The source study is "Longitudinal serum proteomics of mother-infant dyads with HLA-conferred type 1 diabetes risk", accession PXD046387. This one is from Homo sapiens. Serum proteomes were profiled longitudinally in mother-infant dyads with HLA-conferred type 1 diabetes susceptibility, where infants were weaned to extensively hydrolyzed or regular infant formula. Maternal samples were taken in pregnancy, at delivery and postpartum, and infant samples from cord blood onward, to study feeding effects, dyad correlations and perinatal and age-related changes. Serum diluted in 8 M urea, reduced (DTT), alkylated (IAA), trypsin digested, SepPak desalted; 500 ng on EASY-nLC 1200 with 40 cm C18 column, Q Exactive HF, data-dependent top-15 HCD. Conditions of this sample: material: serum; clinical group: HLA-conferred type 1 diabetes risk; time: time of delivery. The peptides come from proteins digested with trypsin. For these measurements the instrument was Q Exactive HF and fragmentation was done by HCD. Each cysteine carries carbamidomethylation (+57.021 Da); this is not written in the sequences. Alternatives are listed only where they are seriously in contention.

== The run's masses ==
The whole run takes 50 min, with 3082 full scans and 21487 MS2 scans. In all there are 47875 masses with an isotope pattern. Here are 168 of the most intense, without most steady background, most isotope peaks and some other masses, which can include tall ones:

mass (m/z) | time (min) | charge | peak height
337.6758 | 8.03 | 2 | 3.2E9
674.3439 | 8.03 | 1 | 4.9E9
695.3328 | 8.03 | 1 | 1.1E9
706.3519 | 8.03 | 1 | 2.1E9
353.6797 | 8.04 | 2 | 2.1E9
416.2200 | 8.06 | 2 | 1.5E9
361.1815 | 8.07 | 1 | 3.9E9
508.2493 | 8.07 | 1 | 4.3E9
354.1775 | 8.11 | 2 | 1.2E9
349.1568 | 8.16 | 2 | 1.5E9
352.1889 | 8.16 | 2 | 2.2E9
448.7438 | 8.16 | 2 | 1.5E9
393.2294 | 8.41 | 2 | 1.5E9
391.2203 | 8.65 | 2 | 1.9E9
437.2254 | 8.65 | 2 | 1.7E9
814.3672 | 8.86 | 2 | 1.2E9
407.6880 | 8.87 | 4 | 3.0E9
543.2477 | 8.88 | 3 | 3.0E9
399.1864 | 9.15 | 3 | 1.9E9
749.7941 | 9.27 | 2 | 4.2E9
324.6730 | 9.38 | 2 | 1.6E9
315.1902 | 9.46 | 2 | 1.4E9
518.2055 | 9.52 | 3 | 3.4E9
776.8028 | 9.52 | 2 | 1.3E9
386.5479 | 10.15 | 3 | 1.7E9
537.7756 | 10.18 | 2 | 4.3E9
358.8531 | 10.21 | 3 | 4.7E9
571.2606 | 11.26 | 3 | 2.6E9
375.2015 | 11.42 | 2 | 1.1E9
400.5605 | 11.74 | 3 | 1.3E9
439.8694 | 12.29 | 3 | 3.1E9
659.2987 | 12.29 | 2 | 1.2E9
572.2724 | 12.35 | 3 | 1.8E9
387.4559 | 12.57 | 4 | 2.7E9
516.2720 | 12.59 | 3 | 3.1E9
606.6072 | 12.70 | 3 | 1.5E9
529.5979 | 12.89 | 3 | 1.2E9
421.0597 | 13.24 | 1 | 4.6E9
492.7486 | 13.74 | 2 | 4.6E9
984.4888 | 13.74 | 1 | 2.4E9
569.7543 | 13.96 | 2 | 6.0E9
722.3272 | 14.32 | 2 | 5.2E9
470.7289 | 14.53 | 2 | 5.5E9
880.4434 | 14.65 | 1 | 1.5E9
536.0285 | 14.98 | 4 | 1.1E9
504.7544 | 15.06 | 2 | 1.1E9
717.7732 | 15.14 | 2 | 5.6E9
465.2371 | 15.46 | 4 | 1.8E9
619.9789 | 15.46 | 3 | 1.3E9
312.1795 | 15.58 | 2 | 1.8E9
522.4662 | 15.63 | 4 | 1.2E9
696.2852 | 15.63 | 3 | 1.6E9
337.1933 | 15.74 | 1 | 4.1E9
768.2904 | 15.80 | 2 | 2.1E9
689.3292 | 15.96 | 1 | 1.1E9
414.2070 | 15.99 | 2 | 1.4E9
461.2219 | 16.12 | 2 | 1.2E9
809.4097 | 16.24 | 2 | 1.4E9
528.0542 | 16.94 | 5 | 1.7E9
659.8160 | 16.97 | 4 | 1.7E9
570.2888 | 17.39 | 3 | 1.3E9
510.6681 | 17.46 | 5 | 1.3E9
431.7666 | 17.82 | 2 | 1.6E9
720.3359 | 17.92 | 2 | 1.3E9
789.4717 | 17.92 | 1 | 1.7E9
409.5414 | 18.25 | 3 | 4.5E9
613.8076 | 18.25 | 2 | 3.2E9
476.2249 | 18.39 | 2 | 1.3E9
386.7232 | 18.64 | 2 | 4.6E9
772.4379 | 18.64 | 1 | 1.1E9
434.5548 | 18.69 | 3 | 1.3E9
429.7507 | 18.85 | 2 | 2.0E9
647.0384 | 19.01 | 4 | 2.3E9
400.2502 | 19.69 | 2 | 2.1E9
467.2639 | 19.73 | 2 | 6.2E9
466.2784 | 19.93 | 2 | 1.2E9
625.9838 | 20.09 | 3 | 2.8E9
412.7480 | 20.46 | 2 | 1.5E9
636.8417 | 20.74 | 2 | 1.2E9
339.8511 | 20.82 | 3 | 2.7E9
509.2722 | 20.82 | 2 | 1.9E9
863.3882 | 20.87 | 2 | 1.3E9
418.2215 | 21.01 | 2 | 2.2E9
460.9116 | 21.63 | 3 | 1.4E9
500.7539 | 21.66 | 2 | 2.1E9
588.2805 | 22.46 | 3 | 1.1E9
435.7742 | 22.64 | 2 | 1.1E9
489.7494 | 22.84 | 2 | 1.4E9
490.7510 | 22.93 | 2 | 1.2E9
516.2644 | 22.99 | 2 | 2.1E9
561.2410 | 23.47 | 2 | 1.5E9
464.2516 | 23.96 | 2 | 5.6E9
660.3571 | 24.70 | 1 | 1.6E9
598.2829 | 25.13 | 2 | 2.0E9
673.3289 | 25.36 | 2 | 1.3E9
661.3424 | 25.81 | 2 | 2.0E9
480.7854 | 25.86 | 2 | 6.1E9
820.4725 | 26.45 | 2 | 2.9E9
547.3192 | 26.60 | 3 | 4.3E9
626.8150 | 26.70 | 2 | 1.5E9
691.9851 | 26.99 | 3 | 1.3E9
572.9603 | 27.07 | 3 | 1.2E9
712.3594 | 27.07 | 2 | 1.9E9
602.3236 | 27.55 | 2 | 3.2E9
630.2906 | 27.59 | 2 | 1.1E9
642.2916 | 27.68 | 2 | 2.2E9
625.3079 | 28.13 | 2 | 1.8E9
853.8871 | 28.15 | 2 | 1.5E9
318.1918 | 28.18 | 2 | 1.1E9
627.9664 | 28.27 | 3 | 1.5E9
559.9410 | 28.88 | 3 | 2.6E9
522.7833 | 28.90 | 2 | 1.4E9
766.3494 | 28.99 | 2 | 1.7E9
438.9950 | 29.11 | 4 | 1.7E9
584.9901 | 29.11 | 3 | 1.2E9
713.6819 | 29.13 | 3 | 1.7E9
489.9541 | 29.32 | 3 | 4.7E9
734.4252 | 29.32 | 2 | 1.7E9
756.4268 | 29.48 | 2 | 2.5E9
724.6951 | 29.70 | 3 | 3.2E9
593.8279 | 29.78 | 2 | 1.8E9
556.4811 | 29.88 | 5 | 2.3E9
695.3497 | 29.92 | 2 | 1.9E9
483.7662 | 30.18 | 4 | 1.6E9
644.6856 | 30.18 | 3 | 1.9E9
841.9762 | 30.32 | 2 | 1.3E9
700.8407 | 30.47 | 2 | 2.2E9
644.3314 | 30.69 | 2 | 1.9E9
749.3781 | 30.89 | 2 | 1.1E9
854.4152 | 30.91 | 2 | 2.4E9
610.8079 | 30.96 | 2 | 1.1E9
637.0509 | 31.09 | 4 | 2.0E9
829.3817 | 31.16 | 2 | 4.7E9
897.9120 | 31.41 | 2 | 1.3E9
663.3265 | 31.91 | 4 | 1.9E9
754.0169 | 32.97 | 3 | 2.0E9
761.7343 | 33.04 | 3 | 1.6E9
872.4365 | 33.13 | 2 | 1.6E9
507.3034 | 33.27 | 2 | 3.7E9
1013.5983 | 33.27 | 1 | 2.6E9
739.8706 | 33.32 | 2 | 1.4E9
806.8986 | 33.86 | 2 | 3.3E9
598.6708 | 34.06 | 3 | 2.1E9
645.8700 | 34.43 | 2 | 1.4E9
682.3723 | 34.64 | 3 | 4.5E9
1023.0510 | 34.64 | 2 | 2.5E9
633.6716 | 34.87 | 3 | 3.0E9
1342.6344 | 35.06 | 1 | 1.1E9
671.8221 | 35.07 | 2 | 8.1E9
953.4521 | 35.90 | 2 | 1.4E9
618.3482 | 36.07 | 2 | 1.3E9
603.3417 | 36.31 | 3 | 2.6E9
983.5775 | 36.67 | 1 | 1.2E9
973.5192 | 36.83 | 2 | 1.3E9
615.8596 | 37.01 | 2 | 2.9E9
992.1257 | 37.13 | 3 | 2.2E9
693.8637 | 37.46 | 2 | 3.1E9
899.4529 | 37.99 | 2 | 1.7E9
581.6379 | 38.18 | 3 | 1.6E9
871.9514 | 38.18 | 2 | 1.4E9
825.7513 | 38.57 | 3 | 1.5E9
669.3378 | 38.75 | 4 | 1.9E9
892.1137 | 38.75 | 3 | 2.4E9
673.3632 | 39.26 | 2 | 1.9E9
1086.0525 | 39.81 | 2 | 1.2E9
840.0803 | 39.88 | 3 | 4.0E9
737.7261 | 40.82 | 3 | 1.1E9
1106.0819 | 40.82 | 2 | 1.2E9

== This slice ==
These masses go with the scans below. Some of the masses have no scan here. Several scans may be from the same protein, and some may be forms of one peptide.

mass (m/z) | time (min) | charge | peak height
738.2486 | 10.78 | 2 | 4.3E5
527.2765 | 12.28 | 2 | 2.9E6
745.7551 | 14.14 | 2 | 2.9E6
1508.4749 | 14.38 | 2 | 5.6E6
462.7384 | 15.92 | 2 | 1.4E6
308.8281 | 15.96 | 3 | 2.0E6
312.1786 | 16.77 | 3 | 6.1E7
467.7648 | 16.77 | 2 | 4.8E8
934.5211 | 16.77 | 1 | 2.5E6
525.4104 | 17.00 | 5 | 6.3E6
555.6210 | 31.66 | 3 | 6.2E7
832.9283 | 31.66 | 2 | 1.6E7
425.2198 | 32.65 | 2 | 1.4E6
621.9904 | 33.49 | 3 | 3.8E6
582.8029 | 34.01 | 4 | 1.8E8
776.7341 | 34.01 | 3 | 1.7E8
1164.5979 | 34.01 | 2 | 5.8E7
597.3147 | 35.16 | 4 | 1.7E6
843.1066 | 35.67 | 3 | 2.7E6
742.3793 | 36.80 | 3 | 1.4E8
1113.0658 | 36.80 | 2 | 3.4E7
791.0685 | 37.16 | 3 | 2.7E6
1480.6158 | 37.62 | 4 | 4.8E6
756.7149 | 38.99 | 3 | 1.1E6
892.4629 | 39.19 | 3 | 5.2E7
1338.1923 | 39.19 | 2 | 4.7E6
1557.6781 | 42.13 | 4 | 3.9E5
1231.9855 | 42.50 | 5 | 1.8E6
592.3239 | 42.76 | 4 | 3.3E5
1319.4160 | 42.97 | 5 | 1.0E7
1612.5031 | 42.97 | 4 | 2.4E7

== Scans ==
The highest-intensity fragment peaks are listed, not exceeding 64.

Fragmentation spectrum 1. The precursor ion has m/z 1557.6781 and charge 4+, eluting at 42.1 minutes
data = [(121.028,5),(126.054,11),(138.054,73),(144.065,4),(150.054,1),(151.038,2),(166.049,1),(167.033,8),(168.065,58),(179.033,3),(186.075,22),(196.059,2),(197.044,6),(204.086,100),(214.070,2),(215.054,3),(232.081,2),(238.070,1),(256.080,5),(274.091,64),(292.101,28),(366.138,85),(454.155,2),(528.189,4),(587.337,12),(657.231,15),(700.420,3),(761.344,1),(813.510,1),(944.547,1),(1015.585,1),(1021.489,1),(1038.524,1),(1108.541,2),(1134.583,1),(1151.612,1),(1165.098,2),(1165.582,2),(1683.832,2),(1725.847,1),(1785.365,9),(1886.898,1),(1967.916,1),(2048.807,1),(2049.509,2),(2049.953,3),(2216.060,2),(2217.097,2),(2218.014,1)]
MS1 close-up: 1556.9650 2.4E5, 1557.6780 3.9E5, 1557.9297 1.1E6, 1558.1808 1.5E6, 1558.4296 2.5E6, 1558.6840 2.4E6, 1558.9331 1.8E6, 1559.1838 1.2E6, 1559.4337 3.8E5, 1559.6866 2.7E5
Best match: YTGN[+2861.0001]ASALFILPDQDKMEEVEAMLLPETLK
Confidence: 0.90
Fragment matches:
y5	587.337
y6	700.420
y7	813.510
y8	944.547
y9	1015.585
y19	2216.060
y19²⁺	1108.541
y20²⁺	1165.098
b10	1038.524
b11	1151.612
b8-NH3	761.344
b10-NH3	1021.489
b11-NH3	1134.583
ox HexNAc fragment	138.054
ox HexNAc fragment	144.065
ox HexNAc-2H2O	168.065
ox HexNAc-H2O	186.075
ox HexNAc	204.086
ox NeuAc-H2O	274.091
ox NeuAc	292.101
ox HexHexNAc	366.138
ox Hex2HexNAc	528.189
ox HexHexNAcNeuAc	657.231
Y0²⁺	1683.832
Y1²⁺	1785.365
Y2²⁺	1886.898
Y3²⁺	1967.916

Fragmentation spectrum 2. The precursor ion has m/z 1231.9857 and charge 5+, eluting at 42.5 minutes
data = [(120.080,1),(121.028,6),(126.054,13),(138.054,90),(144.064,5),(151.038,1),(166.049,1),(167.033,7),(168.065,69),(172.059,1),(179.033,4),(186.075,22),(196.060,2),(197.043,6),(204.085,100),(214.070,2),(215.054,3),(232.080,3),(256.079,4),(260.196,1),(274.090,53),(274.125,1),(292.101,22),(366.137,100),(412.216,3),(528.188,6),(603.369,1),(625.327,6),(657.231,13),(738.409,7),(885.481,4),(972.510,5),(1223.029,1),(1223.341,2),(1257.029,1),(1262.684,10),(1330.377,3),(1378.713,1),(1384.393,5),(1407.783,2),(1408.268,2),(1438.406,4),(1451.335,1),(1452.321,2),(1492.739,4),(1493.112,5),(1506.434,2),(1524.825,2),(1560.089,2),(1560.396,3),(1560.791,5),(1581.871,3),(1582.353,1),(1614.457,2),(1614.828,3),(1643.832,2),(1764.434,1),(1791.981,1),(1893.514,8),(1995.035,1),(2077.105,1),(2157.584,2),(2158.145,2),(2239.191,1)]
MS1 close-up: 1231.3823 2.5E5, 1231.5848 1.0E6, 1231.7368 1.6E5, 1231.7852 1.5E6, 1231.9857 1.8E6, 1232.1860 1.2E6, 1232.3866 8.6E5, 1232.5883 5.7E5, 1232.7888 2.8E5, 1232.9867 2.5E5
Best match: APDKNVIFSPLSISTALAFLSLGAHNTTLTEILK plus an N-glycan near 2571 Da; its composition is open, taking the precursor as the M+2 isotope peak
Confidence: 0.90
Fragment matches:
y2	260.196
y5	603.369
b4	412.216
b6	625.327
b7	738.409
b8	885.481
b9	972.510
ox HexNAc fragment	138.054
ox HexNAc fragment	144.064
ox HexNAc-2H2O	168.065
ox HexNAc-H2O	186.075
ox HexNAc	204.085
ox NeuAc-H2O	274.090
ox NeuAc	292.101
ox HexHexNAc	366.137
ox Hex2HexNAc	528.188
ox HexHexNAcNeuAc	657.231
Y1³⁺	1262.684
Y2³⁺	1330.377
Y3³⁺	1384.393
Y4³⁺	1438.406
Y0²⁺	1791.981
Y1²⁺	1893.514
Y2²⁺	1995.035
imm F	120.080

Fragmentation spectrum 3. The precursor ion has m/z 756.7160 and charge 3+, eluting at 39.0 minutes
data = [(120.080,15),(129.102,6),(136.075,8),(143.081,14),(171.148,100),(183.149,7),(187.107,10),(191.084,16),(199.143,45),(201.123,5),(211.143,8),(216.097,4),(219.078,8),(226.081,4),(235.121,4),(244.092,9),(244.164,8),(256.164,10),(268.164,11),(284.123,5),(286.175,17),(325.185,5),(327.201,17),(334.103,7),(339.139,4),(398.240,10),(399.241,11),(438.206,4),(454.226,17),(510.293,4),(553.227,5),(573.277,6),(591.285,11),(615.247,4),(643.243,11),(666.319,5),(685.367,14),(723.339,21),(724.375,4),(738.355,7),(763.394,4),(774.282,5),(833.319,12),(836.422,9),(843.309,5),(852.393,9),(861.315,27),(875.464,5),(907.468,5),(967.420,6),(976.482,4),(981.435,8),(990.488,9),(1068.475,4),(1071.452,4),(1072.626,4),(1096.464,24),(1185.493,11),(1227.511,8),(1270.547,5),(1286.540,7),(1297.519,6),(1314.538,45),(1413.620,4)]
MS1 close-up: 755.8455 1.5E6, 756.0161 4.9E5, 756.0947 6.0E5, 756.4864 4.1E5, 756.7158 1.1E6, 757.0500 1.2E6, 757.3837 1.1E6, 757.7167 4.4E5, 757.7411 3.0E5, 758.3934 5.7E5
Best match: [+43.0058]-GTHVDLGLASANVDFAFSLYK
Confidence: 0.70
Fragment matches:
y4	510.293
y7	875.464
y8	990.488
b3	339.139
b4	438.206
b5	553.227
b6	666.319
b7	723.339
b8	836.422
b9	907.468
b9²⁺	454.226
y1-H2O	129.102
b10-H2O	976.482
imm F	120.080
imm Y	136.075

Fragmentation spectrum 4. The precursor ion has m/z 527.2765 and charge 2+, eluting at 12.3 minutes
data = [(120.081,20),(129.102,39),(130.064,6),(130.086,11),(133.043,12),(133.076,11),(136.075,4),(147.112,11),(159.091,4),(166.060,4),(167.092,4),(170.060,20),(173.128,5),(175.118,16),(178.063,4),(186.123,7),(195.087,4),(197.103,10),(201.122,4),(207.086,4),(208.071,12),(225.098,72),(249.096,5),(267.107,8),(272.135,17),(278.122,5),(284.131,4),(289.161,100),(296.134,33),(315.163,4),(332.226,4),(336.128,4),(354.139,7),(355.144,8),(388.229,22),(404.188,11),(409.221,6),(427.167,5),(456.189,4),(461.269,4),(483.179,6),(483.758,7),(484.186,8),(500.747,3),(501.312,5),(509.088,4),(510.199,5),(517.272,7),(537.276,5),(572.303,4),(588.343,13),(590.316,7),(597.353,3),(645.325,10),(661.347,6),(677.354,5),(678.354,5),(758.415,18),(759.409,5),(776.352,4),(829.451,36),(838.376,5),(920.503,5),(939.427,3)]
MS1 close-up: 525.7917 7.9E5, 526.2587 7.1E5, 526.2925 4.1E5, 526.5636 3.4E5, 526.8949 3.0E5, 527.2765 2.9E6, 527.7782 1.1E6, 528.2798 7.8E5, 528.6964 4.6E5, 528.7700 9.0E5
Best match: HSAQIVENR
Confidence: 0.30
Runners-up: HSQAIVENR (0.15)
These differ by one swap of neighbours.
Fragment matches for the first candidate:
y1	175.118
y2	289.161
y4	517.272
y6	758.415
y7	829.451
b2	225.098
b3	296.134
b5	537.276
y2-NH3	272.135
b2-H2O	207.086
b3-H2O	278.122
a2	197.103

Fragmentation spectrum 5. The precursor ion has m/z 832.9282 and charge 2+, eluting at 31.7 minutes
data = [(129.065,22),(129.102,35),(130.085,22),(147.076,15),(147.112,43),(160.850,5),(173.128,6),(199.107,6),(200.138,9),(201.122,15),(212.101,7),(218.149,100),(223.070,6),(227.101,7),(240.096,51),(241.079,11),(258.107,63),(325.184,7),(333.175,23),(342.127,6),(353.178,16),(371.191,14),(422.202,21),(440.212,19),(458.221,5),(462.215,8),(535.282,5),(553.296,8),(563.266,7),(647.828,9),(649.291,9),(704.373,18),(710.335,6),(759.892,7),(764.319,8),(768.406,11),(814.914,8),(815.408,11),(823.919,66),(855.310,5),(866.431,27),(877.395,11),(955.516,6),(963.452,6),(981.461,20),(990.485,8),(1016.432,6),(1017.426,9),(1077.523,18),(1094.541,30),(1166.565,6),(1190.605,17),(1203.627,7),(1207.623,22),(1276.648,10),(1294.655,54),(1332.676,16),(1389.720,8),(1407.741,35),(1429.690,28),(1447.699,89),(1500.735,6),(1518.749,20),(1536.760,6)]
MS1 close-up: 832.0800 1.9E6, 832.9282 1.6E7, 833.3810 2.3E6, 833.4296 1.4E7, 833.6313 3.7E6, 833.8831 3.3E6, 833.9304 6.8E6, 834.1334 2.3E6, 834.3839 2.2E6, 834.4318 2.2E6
Best match: EQLSLLDRFTEDAK
Confidence: 0.99
Fragment matches:
y1	147.112
y2	218.149
y3	333.175
y4	462.215
y5	563.266
y6	710.335
y7	866.431
y8	981.461
y9	1094.541
y10	1207.623
y11	1294.655
y11²⁺	647.828
y12	1407.741
y12²⁺	704.373
y13²⁺	768.406
b2	258.107
b3	371.191
b4	458.221
b8	955.516
b10	1203.627
b11	1332.676
b12	1447.699
b13	1518.749
y1-H2O	129.102
y1-NH3	130.085
y2-H2O	200.138
y2-NH3	201.122
y8-H2O	963.452
y9-NH3	1077.523
y10-NH3	1190.605
y11-H2O	1276.648
y12-H2O	1389.720
y13-NH3²⁺	759.892
b2-H2O	240.096
b2-NH3	241.079
b3-H2O	353.178
b4-H2O	440.212
b5-H2O	553.296
b12-H2O	1429.690
b13-H2O	1500.735
prec-H2O²⁺	823.919

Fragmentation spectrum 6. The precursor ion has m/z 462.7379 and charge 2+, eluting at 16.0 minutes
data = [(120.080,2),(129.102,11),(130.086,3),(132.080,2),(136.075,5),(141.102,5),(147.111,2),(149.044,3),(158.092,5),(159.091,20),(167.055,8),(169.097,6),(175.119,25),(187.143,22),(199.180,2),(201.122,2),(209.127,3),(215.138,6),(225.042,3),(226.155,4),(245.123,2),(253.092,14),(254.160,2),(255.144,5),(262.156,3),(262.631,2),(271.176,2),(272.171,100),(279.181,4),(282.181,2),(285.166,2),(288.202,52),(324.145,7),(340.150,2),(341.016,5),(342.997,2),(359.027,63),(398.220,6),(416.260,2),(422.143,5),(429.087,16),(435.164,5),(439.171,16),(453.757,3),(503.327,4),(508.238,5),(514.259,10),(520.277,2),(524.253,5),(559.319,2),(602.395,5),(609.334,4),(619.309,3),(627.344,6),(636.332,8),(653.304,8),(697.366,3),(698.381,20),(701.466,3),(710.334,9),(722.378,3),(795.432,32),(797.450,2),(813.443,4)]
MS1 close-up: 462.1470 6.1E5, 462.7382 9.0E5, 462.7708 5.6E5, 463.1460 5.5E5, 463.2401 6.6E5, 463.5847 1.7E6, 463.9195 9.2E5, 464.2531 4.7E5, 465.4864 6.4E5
Best match: TLWHDPR
Confidence: 0.95
Fragment matches:
y1	175.119
y2	272.171
y4	524.253
y4²⁺	262.631
y5	710.334
b2	215.138
b5	653.304
y1-NH3	158.092
y2-H2O	254.160
y2-NH3	255.144
a2	187.143
int WHD	439.171
imm W	159.091

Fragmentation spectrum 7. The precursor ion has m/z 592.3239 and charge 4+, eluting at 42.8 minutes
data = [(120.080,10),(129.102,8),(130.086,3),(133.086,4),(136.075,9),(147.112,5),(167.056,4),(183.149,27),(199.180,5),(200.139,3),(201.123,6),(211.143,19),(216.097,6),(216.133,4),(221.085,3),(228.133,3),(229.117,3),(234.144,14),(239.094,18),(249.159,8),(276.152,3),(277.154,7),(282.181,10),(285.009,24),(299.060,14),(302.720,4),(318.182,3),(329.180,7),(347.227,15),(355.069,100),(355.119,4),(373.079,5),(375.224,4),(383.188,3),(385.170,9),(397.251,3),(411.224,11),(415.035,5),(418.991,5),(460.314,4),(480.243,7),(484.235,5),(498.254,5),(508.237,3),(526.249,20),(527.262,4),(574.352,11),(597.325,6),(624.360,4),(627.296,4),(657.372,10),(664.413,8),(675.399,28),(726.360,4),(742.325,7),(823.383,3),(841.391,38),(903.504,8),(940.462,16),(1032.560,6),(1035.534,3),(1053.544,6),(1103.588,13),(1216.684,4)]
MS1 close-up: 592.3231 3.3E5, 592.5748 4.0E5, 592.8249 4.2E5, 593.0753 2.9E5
Best match: VPTADLEDVLPLAEDITNILSK
Confidence: 0.99
Fragment matches:
y1	147.112
y2	234.144
y3	347.227
y4	460.314
y5	574.352
y6	675.399
y8	903.504
y9	1032.560
y10	1103.588
y11	1216.684
y12²⁺	657.372
b5	484.235
b6	597.325
b7	726.360
b8	841.391
b9	940.462
b10	1053.544
y1-H2O	129.102
y1-NH3	130.086
y2-H2O	216.133
b8-H2O	823.383
b10-H2O	1035.534
int PLA	282.181
int ITN	329.180
int PTAD	385.170
int PLAE	411.224
int PTADL	498.254
int PLAED	526.249
int PTADLE	627.296

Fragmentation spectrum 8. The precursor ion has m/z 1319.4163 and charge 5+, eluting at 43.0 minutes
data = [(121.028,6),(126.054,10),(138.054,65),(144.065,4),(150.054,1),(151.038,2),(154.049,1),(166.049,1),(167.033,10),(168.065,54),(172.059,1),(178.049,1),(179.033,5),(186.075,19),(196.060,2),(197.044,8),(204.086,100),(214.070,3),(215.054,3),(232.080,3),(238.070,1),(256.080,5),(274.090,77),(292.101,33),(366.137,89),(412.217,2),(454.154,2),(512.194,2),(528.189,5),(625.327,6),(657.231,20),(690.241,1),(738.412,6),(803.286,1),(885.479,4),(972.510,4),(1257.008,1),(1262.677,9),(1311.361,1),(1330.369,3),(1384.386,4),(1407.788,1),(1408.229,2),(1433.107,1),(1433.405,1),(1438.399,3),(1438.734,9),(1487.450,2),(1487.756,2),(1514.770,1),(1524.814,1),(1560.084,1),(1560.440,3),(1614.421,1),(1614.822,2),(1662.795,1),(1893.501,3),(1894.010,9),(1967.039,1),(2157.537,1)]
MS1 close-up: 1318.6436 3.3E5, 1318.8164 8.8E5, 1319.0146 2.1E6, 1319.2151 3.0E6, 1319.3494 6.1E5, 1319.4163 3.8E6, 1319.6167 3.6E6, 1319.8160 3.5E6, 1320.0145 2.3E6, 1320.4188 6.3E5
Best match: unidentified

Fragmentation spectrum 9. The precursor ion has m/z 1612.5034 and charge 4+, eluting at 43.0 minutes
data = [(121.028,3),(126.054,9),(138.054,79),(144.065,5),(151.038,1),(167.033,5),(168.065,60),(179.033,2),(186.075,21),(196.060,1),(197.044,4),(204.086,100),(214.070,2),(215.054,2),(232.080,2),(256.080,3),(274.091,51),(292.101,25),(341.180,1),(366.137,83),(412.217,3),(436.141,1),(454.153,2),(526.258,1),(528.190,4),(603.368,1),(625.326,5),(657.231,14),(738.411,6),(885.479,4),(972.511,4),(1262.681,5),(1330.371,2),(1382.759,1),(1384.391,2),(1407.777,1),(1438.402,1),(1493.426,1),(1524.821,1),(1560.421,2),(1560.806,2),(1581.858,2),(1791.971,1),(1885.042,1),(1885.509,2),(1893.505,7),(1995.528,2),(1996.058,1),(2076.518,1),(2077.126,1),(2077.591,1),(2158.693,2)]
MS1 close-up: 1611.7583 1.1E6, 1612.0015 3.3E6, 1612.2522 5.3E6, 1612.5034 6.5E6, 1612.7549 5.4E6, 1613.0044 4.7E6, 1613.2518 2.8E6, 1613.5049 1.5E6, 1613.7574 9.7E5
Best match: APDKNVIFSPLSISTALAFLSLGAHNTTLTEILK carrying about 2864 Da of N-glycan of unsettled composition
Confidence: 0.90
Fragment matches:
y5	603.368
b4	412.217
b5	526.258
b6	625.326
b7	738.411
b8	885.479
b9	972.511
b13	1382.759
ox HexNAc fragment	138.054
ox HexNAc fragment	144.065
ox HexNAc-2H2O	168.065
ox HexNAc-H2O	186.075
ox HexNAc	204.086
ox HexHexNAc	366.137
ox Hex2HexNAc	528.190
Y1³⁺	1262.681
Y2³⁺	1330.371
Y3³⁺	1384.391
Y4³⁺	1438.402
Y0²⁺	1791.971
int PDK	341.180

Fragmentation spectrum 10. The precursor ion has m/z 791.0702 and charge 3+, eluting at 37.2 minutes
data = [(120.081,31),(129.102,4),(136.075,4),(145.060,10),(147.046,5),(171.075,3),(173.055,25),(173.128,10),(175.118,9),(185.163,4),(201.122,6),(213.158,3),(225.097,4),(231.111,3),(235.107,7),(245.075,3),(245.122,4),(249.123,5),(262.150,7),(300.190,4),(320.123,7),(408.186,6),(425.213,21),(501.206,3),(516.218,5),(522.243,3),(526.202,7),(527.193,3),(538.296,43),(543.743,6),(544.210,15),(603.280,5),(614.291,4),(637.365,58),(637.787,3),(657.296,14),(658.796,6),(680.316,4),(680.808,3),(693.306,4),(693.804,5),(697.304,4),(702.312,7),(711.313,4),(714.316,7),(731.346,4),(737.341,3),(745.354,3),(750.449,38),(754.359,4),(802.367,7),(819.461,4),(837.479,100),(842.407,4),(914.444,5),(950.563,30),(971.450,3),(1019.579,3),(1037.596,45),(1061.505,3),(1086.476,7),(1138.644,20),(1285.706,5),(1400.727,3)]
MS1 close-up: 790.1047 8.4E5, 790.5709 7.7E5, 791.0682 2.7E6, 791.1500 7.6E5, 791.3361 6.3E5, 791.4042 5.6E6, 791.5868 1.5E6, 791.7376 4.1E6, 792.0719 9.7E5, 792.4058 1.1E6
Best match: [+43.0058]-EFSHLGKEDFTSLSLVLYSR
Confidence: 0.90
Fragment matches:
y1	175.118
y2	262.150
y3	425.213
y4	538.296
y5	637.365
y6	750.449
y7	837.479
y8	950.563
y9	1037.596
y10	1138.644
y11	1285.706
y12	1400.727
b1	173.055
b2	320.123
b4	544.210
b5	657.296
b6	714.316
b7	842.407
b8	971.450
b9	1086.476
b9²⁺	543.743
b12²⁺	711.313
y2-NH3	245.122
y3-NH3	408.186
y7-H2O	819.461
y9-H2O	1019.579
b4-H2O	526.202
b11-H2O²⁺	658.796
b12-H2O²⁺	702.312
b14-H2O²⁺	802.367
a1	145.060
a4	516.218
int SL-CO	173.128
int LV-CO	185.163
int SL	201.122
int LV	213.158
int SH	225.097
int FT-H2O	231.111
int FS	235.107
int ED	245.075
int FT	249.123
int SLV	300.190
imm F	120.081
imm Y	136.075

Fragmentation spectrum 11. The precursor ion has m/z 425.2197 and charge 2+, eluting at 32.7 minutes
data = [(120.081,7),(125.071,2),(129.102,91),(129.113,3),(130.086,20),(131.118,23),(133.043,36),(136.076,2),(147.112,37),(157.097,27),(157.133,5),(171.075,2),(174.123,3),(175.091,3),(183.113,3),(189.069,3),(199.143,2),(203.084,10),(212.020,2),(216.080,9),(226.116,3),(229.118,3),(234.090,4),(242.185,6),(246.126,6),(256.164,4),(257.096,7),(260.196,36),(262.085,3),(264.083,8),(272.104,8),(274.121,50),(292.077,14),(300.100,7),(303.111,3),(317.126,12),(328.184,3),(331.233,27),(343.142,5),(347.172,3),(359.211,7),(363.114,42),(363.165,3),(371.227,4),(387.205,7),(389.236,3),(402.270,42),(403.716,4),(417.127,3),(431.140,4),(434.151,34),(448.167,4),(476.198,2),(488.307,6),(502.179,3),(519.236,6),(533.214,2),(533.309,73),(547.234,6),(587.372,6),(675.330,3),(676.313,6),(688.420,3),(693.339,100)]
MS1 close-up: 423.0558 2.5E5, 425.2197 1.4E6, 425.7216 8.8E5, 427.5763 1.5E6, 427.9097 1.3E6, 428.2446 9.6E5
Best match: [+43.0058]-LCMAALK
Confidence: 0.80
Fragment matches:
y1	147.112
y2	260.196
y3	331.233
y4	402.270
y5	533.309
y6	693.339
y6²⁺	347.172
b1	157.097
b2	317.126
b3	448.167
y1-NH3	130.086
y2-H2O	242.185
y6-NH3	676.313
a1	129.102
int MA-CO	175.091
int MA	203.084
int AAL	256.164
int CM-CO	264.083
int MAA	274.121
int CM	292.077
int CMA	363.114
int MAAL	387.205
int CMAA	434.151
imm C(cam)	133.043

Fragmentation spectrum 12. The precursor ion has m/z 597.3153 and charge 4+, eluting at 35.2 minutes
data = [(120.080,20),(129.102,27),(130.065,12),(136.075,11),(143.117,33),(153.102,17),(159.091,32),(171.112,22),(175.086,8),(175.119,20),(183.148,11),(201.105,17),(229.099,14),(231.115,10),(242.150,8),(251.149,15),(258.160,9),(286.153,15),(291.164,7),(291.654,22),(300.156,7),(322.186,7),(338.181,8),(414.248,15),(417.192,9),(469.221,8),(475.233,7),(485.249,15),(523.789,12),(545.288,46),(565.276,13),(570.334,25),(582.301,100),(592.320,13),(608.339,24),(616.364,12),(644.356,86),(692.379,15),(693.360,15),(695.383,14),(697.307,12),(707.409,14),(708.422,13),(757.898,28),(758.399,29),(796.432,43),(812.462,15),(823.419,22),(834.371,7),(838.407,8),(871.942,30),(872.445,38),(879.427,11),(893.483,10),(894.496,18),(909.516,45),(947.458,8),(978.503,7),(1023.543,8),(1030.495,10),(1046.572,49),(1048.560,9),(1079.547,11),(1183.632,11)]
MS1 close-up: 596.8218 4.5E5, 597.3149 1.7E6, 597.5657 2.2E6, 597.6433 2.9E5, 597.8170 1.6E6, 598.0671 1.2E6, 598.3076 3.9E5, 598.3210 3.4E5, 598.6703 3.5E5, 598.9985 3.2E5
Best match: KWVMVPMMSLHHLTIPYFR
Confidence: 0.99
Fragment matches:
y1	175.119
y2	322.186
y3	485.249
y4	582.301
y4²⁺	291.654
y5	695.383
y6	796.432
y7	909.516
y8	1046.572
y8²⁺	523.789
y9	1183.632
y9²⁺	592.320
y11²⁺	692.379
y12²⁺	757.898
y13²⁺	823.419
y14²⁺	871.942
b3	414.248
b4	545.288
b5	644.356
b7	872.445
y4-NH3	565.276
a5	616.364
int PM-CO	201.105
int PM	229.099
int VM	231.115
int LH	251.149
int WV-CO	258.160
int WV	286.153
int SLH	338.181
int WVM	417.192
int MSLH	469.221
imm F	120.080
imm Y	136.075
imm W	159.091
y12²⁺ iso1	758.399

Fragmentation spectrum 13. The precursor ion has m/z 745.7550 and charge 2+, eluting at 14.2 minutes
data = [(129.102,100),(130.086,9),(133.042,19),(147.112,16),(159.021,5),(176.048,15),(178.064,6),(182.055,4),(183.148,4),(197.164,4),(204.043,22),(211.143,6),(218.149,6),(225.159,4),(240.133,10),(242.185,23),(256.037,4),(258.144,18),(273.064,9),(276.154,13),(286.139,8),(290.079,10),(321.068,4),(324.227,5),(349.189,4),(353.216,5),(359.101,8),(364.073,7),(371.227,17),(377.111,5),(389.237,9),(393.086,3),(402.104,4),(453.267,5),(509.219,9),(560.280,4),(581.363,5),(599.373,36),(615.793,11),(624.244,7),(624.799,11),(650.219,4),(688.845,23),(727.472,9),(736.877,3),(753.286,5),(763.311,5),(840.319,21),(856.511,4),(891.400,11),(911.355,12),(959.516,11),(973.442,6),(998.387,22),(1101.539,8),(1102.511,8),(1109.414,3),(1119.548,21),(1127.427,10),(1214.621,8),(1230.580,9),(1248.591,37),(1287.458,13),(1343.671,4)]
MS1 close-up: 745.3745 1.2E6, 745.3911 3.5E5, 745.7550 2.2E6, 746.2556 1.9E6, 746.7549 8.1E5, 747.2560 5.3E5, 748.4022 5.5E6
Best match: [+43.0058]-CCESASEDCMAK
Confidence: 0.90
Fragment matches:
y1	147.112
y2	218.149
y3	349.189
y4	509.219
y5	624.244
y6	753.286
y7	840.319
y8	911.355
y9	998.387
y10	1127.427
y11	1287.458
b1	204.043
b2	364.073
y1-H2O	129.102
y1-NH3	130.086
y10-H2O	1109.414
a1	176.048
int CES-H2O	359.101
int CES	377.111
imm C(cam)	133.042

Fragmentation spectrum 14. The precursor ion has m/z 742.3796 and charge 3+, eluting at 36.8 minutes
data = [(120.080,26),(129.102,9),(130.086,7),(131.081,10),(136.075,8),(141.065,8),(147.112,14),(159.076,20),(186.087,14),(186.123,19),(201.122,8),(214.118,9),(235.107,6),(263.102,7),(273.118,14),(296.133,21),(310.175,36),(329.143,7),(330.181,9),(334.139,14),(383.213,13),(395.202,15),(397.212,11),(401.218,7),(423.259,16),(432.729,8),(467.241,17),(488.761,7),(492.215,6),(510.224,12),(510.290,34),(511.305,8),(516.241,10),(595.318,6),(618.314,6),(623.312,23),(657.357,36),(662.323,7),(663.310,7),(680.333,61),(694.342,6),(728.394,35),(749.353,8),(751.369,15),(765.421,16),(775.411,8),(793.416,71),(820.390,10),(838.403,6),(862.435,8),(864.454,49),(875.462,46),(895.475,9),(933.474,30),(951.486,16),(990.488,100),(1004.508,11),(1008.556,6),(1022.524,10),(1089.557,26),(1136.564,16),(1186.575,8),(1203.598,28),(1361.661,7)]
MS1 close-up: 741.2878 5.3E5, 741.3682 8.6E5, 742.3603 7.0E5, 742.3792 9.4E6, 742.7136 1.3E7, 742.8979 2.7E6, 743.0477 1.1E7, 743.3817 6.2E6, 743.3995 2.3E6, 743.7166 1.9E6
Best match: GTHVDLGLASANVDFAFSLYK
Confidence: 0.99
Fragment matches:
y1	147.112
y2	310.175
y3	423.259
y4	510.290
y5	657.357
y6	728.394
y7	875.462
y8	990.488
y9	1089.557
y10	1203.598
y12	1361.661
b2	159.076
b3	296.133
b4	395.202
b5	510.224
b6	623.312
b7	680.333
b8	793.416
b8²⁺	397.212
b9	864.454
b9²⁺	432.729
b10	951.486
b11	1022.524
b12	1136.564
b13²⁺	618.314
y1-H2O	129.102
y1-NH3	130.086
y10-NH3	1186.575
b2-H2O	141.065
b5-H2O	492.215
b7-H2O	662.323
b8-H2O	775.411
b10-H2O	933.474
b10-H2O²⁺	467.241
b11-H2O	1004.508
a2	131.081
a6	595.318
a8	765.421
int AN	186.087
int NV-CO	186.123
int SL	201.122
int NV	214.118
int FS	235.107
int DF	263.102
int SAN	273.118
int NVD	329.143
int DFA	334.139
imm F	120.080
imm Y	136.075

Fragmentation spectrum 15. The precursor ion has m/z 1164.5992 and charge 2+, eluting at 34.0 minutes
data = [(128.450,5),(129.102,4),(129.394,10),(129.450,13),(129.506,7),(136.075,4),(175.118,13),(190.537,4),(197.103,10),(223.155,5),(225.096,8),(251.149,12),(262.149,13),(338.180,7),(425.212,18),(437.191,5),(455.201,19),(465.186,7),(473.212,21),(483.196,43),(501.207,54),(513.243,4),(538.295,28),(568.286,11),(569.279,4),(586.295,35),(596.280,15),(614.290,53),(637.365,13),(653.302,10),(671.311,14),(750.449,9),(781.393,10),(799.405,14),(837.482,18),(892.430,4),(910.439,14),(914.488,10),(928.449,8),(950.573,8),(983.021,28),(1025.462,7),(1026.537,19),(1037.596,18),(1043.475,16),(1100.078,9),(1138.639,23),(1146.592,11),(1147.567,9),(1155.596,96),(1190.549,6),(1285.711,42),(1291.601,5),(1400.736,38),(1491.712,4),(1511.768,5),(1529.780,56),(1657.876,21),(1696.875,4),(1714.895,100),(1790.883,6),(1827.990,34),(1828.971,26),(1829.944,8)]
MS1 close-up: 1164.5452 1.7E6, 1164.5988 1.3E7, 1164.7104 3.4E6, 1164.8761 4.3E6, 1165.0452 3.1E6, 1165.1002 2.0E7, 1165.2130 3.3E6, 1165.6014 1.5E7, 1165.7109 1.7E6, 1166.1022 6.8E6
Relative to scan 10, the neutral mass is about 43.00 Da lighter. The peaks in common include scan 10's y5, y6, y7, y8, y9, y10, y11 and y12. Shifted by that mass: that scan's b4 to 501.207, b5 to 614.290, b6 to 671.311, b7 to 799.405, b8 to 928.449.
Best match: EFSHLGKEDFTSLSLVLYSR
Confidence: 0.99
Fragment matches:
y1	175.118
y2	262.149
y3	425.212
y4	538.295
y5	637.365
y6	750.449
y7	837.482
y8	950.573
y9	1037.596
y10	1138.639
y11	1285.711
y12	1400.736
y13	1529.780
y14	1657.876
y15	1714.895
y16	1827.990
y16²⁺	914.488
y17²⁺	983.021
y18²⁺	1026.537
y19²⁺	1100.078
b4	501.207
b5	614.290
b6	671.311
b7	799.405
b8	928.449
b9	1043.475
b10	1190.549
b11	1291.601
b13	1491.712
b16	1790.883
y13-H2O	1511.768
y15-H2O	1696.875
b4-H2O	483.196
b5-H2O	596.280
b6-H2O	653.302
b7-H2O	781.393
b8-H2O	910.439
b9-H2O	1025.462
a4	473.212
a5	586.295
prec-H2O²⁺	1155.596
int SH-CO	197.103
int HL-CO	223.155
int SH	225.096
int HL	251.149
int SHL	338.180
imm Y	136.075

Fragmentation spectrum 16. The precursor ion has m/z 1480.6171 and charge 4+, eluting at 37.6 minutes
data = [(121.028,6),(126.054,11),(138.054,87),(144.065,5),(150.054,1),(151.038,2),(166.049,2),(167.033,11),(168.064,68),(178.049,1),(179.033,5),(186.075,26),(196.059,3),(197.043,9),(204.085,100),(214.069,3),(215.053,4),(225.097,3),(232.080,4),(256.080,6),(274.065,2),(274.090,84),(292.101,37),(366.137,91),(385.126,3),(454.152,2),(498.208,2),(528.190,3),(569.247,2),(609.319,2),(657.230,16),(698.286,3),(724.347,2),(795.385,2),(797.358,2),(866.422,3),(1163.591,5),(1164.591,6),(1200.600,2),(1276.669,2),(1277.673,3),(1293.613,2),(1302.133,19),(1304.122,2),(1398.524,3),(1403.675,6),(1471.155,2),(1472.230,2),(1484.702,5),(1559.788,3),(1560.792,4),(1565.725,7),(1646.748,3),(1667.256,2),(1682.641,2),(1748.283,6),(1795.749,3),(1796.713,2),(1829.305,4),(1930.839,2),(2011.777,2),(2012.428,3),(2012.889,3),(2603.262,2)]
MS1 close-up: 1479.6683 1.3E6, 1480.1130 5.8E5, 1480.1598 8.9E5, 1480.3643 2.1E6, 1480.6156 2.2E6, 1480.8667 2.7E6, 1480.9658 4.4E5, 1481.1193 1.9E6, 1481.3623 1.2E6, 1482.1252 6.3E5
Best match: no reliable match

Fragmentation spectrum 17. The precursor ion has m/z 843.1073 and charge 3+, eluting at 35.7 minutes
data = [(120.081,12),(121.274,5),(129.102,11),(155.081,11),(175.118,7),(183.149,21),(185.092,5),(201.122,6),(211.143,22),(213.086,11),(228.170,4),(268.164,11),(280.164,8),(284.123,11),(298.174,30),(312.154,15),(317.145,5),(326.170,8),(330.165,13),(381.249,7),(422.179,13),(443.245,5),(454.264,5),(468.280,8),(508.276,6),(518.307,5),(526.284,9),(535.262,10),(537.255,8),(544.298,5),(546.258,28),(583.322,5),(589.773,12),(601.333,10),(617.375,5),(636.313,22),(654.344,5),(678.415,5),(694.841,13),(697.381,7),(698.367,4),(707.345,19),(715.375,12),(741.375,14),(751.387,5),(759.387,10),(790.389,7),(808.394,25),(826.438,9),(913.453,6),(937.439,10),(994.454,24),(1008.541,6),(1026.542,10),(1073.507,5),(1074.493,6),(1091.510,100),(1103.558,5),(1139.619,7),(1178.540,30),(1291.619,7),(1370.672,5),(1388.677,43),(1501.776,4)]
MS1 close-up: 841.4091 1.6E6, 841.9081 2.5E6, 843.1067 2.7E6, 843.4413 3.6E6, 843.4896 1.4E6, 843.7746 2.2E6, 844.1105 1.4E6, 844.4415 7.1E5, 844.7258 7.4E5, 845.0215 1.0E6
Best match: none found

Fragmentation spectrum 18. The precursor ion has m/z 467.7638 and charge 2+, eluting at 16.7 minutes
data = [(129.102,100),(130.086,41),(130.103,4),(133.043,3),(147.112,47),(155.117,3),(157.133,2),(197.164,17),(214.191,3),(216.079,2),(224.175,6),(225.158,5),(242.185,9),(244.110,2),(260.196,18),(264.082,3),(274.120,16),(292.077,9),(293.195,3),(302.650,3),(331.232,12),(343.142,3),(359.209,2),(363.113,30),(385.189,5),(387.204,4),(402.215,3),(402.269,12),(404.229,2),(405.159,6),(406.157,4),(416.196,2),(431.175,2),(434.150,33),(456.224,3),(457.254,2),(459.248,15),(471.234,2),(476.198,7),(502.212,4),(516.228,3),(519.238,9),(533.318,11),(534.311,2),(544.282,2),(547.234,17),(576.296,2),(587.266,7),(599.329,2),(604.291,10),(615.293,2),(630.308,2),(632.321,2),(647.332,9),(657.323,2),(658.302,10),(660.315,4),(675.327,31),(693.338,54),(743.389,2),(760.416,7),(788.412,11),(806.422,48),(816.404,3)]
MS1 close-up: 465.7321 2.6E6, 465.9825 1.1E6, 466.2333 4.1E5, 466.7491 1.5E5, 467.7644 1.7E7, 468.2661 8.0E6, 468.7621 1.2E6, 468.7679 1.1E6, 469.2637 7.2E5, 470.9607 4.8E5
Best match: KLCMAALK
Confidence: 0.99
Fragment matches:
y1	147.112
y2	260.196
y3	331.232
y4	402.269
y6	693.338
y7	806.422
b2	242.185
b3	402.215
b5	604.291
b5²⁺	302.650
b6	675.327
b7	788.412
y1-H2O	129.102
y1-NH3	130.086
b2-H2O	224.175
b2-NH3	225.158
b3-NH3	385.189
b4-NH3	516.228
b5-NH3	587.266
b6-H2O	657.323
b6-NH3	658.302
a2	214.191
a5	576.296
a6	647.332
a7	760.416
prec-NH3²⁺	459.248
int CM-CO	264.082
int LC	274.120
int CM	292.077
int CMA	363.113
int MAAL	387.204
int LCM	405.159
int CMAA	434.150
int LCMA	476.198
imm C(cam)	133.043

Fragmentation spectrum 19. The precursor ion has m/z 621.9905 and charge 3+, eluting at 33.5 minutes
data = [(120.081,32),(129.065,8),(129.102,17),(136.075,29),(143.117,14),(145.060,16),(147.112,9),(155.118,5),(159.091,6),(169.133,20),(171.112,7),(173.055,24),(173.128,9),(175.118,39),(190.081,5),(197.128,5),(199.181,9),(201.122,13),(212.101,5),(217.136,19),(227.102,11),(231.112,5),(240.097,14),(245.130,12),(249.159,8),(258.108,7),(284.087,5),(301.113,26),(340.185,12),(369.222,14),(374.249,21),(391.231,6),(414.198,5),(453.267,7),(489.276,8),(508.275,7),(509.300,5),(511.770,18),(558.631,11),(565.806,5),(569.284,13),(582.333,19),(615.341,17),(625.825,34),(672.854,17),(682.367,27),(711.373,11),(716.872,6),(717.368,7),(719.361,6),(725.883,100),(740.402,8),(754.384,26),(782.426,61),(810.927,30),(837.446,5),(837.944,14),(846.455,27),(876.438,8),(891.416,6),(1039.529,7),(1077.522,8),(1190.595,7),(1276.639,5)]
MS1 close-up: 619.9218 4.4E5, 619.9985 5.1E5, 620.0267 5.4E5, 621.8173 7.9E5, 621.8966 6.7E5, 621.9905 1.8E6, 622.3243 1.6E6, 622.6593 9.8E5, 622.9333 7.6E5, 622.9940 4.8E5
Best match: [+43.0058]-EQLSLLDRFTEDAKR
Confidence: 0.90
Fragment matches:
y1	175.118
y3	374.249
y4	489.276
y6	719.361
y8²⁺	511.770
y9²⁺	569.284
y10²⁺	625.825
y11²⁺	682.367
y12²⁺	725.883
y13²⁺	782.426
y14²⁺	846.455
b1	173.055
b2	301.113
b3	414.198
y12-H2O²⁺	716.872
y12-NH3²⁺	717.368
y14-H2O²⁺	837.446
y14-NH3²⁺	837.944
b2-NH3	284.087
a1	145.060
int LS-CO	173.128
int LS	201.122
imm F	120.081

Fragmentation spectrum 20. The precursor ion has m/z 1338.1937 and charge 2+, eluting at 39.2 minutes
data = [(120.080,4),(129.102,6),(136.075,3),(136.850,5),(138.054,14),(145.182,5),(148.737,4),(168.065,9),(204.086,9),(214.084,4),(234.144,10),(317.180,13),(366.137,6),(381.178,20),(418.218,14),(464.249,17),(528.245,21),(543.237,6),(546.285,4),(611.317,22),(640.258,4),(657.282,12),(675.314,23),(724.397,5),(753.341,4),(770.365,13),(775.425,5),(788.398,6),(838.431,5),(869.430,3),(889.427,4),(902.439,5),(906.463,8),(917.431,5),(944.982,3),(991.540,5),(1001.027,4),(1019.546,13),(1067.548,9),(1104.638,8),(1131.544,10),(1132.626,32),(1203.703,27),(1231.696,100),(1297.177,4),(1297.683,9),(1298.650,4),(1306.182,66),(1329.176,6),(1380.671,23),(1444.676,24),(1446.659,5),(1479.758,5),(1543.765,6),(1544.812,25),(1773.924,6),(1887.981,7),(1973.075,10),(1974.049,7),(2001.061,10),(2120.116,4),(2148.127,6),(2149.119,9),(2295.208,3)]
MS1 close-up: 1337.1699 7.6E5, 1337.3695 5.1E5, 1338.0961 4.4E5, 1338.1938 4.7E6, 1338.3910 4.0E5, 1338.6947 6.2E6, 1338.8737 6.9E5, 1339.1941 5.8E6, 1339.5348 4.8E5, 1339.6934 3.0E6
Best match: FNRPFLMIIVPTDTQNIFFM[+15.9949]SK
Confidence: 0.99
Fragment matches:
y2	234.144
y3	381.178
y4	528.245
y5	675.314
y6	788.398
y7	902.439
y9	1131.544
y12	1444.676
b3	418.218
b6	775.425
b7	906.463
b8	1019.546
b9	1132.626
b10	1231.696
b13	1544.812
b15	1773.924
b16	1887.981
b17	2001.061
b17²⁺	1001.027
b18	2148.127
b19	2295.208
y1-H2O	129.102
y3-CH4SO	317.180
y4-CH4SO	464.249
y5-CH4SO	611.317
y6-CH4SO	724.397
y9-CH4SO	1067.548
y12-CH4SO	1380.671
b7-NH3	889.427
a9	1104.638
a10	1203.703
a18	2120.116
prec-CH4SO²⁺	1306.182
prec-H2O²⁺	1329.176
int PTDTQ	543.237
int PTDTQN	657.282
imm F	120.080
b18 iso1	2149.119

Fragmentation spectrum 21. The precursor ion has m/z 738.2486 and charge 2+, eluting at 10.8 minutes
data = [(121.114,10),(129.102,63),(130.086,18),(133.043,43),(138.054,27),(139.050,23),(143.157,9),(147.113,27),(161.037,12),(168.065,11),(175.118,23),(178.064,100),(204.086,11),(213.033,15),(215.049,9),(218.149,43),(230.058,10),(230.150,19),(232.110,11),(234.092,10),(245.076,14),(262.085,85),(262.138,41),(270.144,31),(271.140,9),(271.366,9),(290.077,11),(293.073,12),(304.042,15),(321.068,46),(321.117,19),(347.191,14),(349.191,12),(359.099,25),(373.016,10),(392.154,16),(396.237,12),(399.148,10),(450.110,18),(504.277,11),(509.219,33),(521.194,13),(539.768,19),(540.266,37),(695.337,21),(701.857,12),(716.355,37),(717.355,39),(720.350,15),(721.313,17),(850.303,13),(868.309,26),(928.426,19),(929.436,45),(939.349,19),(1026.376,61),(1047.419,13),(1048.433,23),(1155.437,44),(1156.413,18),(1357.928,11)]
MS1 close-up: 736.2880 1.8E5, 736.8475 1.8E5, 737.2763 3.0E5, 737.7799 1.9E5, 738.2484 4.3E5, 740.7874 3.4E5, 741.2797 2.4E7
Against scan 13, the neutral mass is about 15.01 Da lighter. Shared peaks include scan 13's y1, y2, y3 and y4.
Best match: CCESAS[+27.9949]EDCMAK
Confidence: 0.85
Fragment matches:
y1	147.113
y2	218.149
y3	349.191
y4	509.219
y7	868.309
y8	939.349
y9	1026.376
y10	1155.437
b2	321.068
b3	450.110
y1-H2O	129.102
y1-NH3	130.086
y7-H2O	850.303
a1	133.043
a2	293.073

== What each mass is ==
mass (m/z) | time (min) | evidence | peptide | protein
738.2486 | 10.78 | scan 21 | CCESAS[+27.9949]EDCMAK | GC
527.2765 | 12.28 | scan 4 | HSAQIVENR (only a guess) | -
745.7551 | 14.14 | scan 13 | [+43.0058]-CCESASEDCMAK | GC
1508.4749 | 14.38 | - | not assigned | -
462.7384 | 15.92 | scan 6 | TLWHDPR | THBS1 (or a close relative)
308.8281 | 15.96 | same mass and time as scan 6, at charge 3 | TLWHDPR | THBS1 (or a close relative)
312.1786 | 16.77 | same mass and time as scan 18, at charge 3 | KLCMAALK | GC
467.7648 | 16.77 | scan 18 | KLCMAALK | GC
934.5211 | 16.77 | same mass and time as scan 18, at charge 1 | KLCMAALK | GC
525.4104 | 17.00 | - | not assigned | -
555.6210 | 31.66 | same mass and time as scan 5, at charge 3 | EQLSLLDRFTEDAK | SERPINA3
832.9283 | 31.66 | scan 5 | EQLSLLDRFTEDAK | SERPINA3
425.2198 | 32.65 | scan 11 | [+43.0058]-LCMAALK (uncertain) | GC, if the peptide is right
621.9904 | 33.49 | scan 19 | [+43.0058]-EQLSLLDRFTEDAKR | SERPINA3
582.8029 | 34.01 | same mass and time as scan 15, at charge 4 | EFSHLGKEDFTSLSLVLYSR | GC
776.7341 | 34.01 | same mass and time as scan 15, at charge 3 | EFSHLGKEDFTSLSLVLYSR | GC
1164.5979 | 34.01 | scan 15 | EFSHLGKEDFTSLSLVLYSR | GC
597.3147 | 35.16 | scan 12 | KWVMVPMMSLHHLTIPYFR | SERPINA3
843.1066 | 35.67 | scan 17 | not assigned | -
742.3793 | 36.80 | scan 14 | GTHVDLGLASANVDFAFSLYK | SERPINA3
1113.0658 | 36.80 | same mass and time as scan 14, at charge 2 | GTHVDLGLASANVDFAFSLYK | SERPINA3
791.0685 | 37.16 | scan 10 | [+43.0058]-EFSHLGKEDFTSLSLVLYSR | GC
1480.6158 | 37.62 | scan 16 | not assigned | -
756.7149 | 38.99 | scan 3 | [+43.0058]-GTHVDLGLASANVDFAFSLYK (uncertain) | SERPINA3, if the peptide is right
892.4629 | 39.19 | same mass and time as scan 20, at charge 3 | FNRPFLMIIVPTDTQNIFFM[+15.9949]SK | SERPINA3
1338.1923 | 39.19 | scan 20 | FNRPFLMIIVPTDTQNIFFM[+15.9949]SK | SERPINA3
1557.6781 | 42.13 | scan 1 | YTGN[+2861.0001]ASALFILPDQDKMEEVEAMLLPETLK | SERPINA3
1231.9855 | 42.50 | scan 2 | APDKNVIFSPLSISTALAFLSLGAHNTTLTEILK with an N-glycan of about 2571 Da, composition not settled, taking the precursor as the M+2 isotope peak | SERPINA3
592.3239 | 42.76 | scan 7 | VPTADLEDVLPLAEDITNILSK | GC
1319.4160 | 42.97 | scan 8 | not assigned | -
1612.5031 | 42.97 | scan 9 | APDKNVIFSPLSISTALAFLSLGAHNTTLTEILK carrying about 2864 Da of N-glycan of unsettled composition | SERPINA3

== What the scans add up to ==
- Scans 1, 2, 5, 9, 12, 14, 19 and 20: 7 peptides of Alpha-1-antichymotrypsin (SERPINA3, P01011). These scans cover residues 42-62, 68-101, 145-159, 237-255, 268-297 and 395-416 of its 423 residues. Scan 3 may belong here too.
- Scans 7, 10, 13, 15, 18 and 21: 4 peptides of Vitamin D-binding protein (GC, P02774). These scans cover residues 31-50, 120-127 and 243-276 of its 474 residues. Scan 11 may belong here too.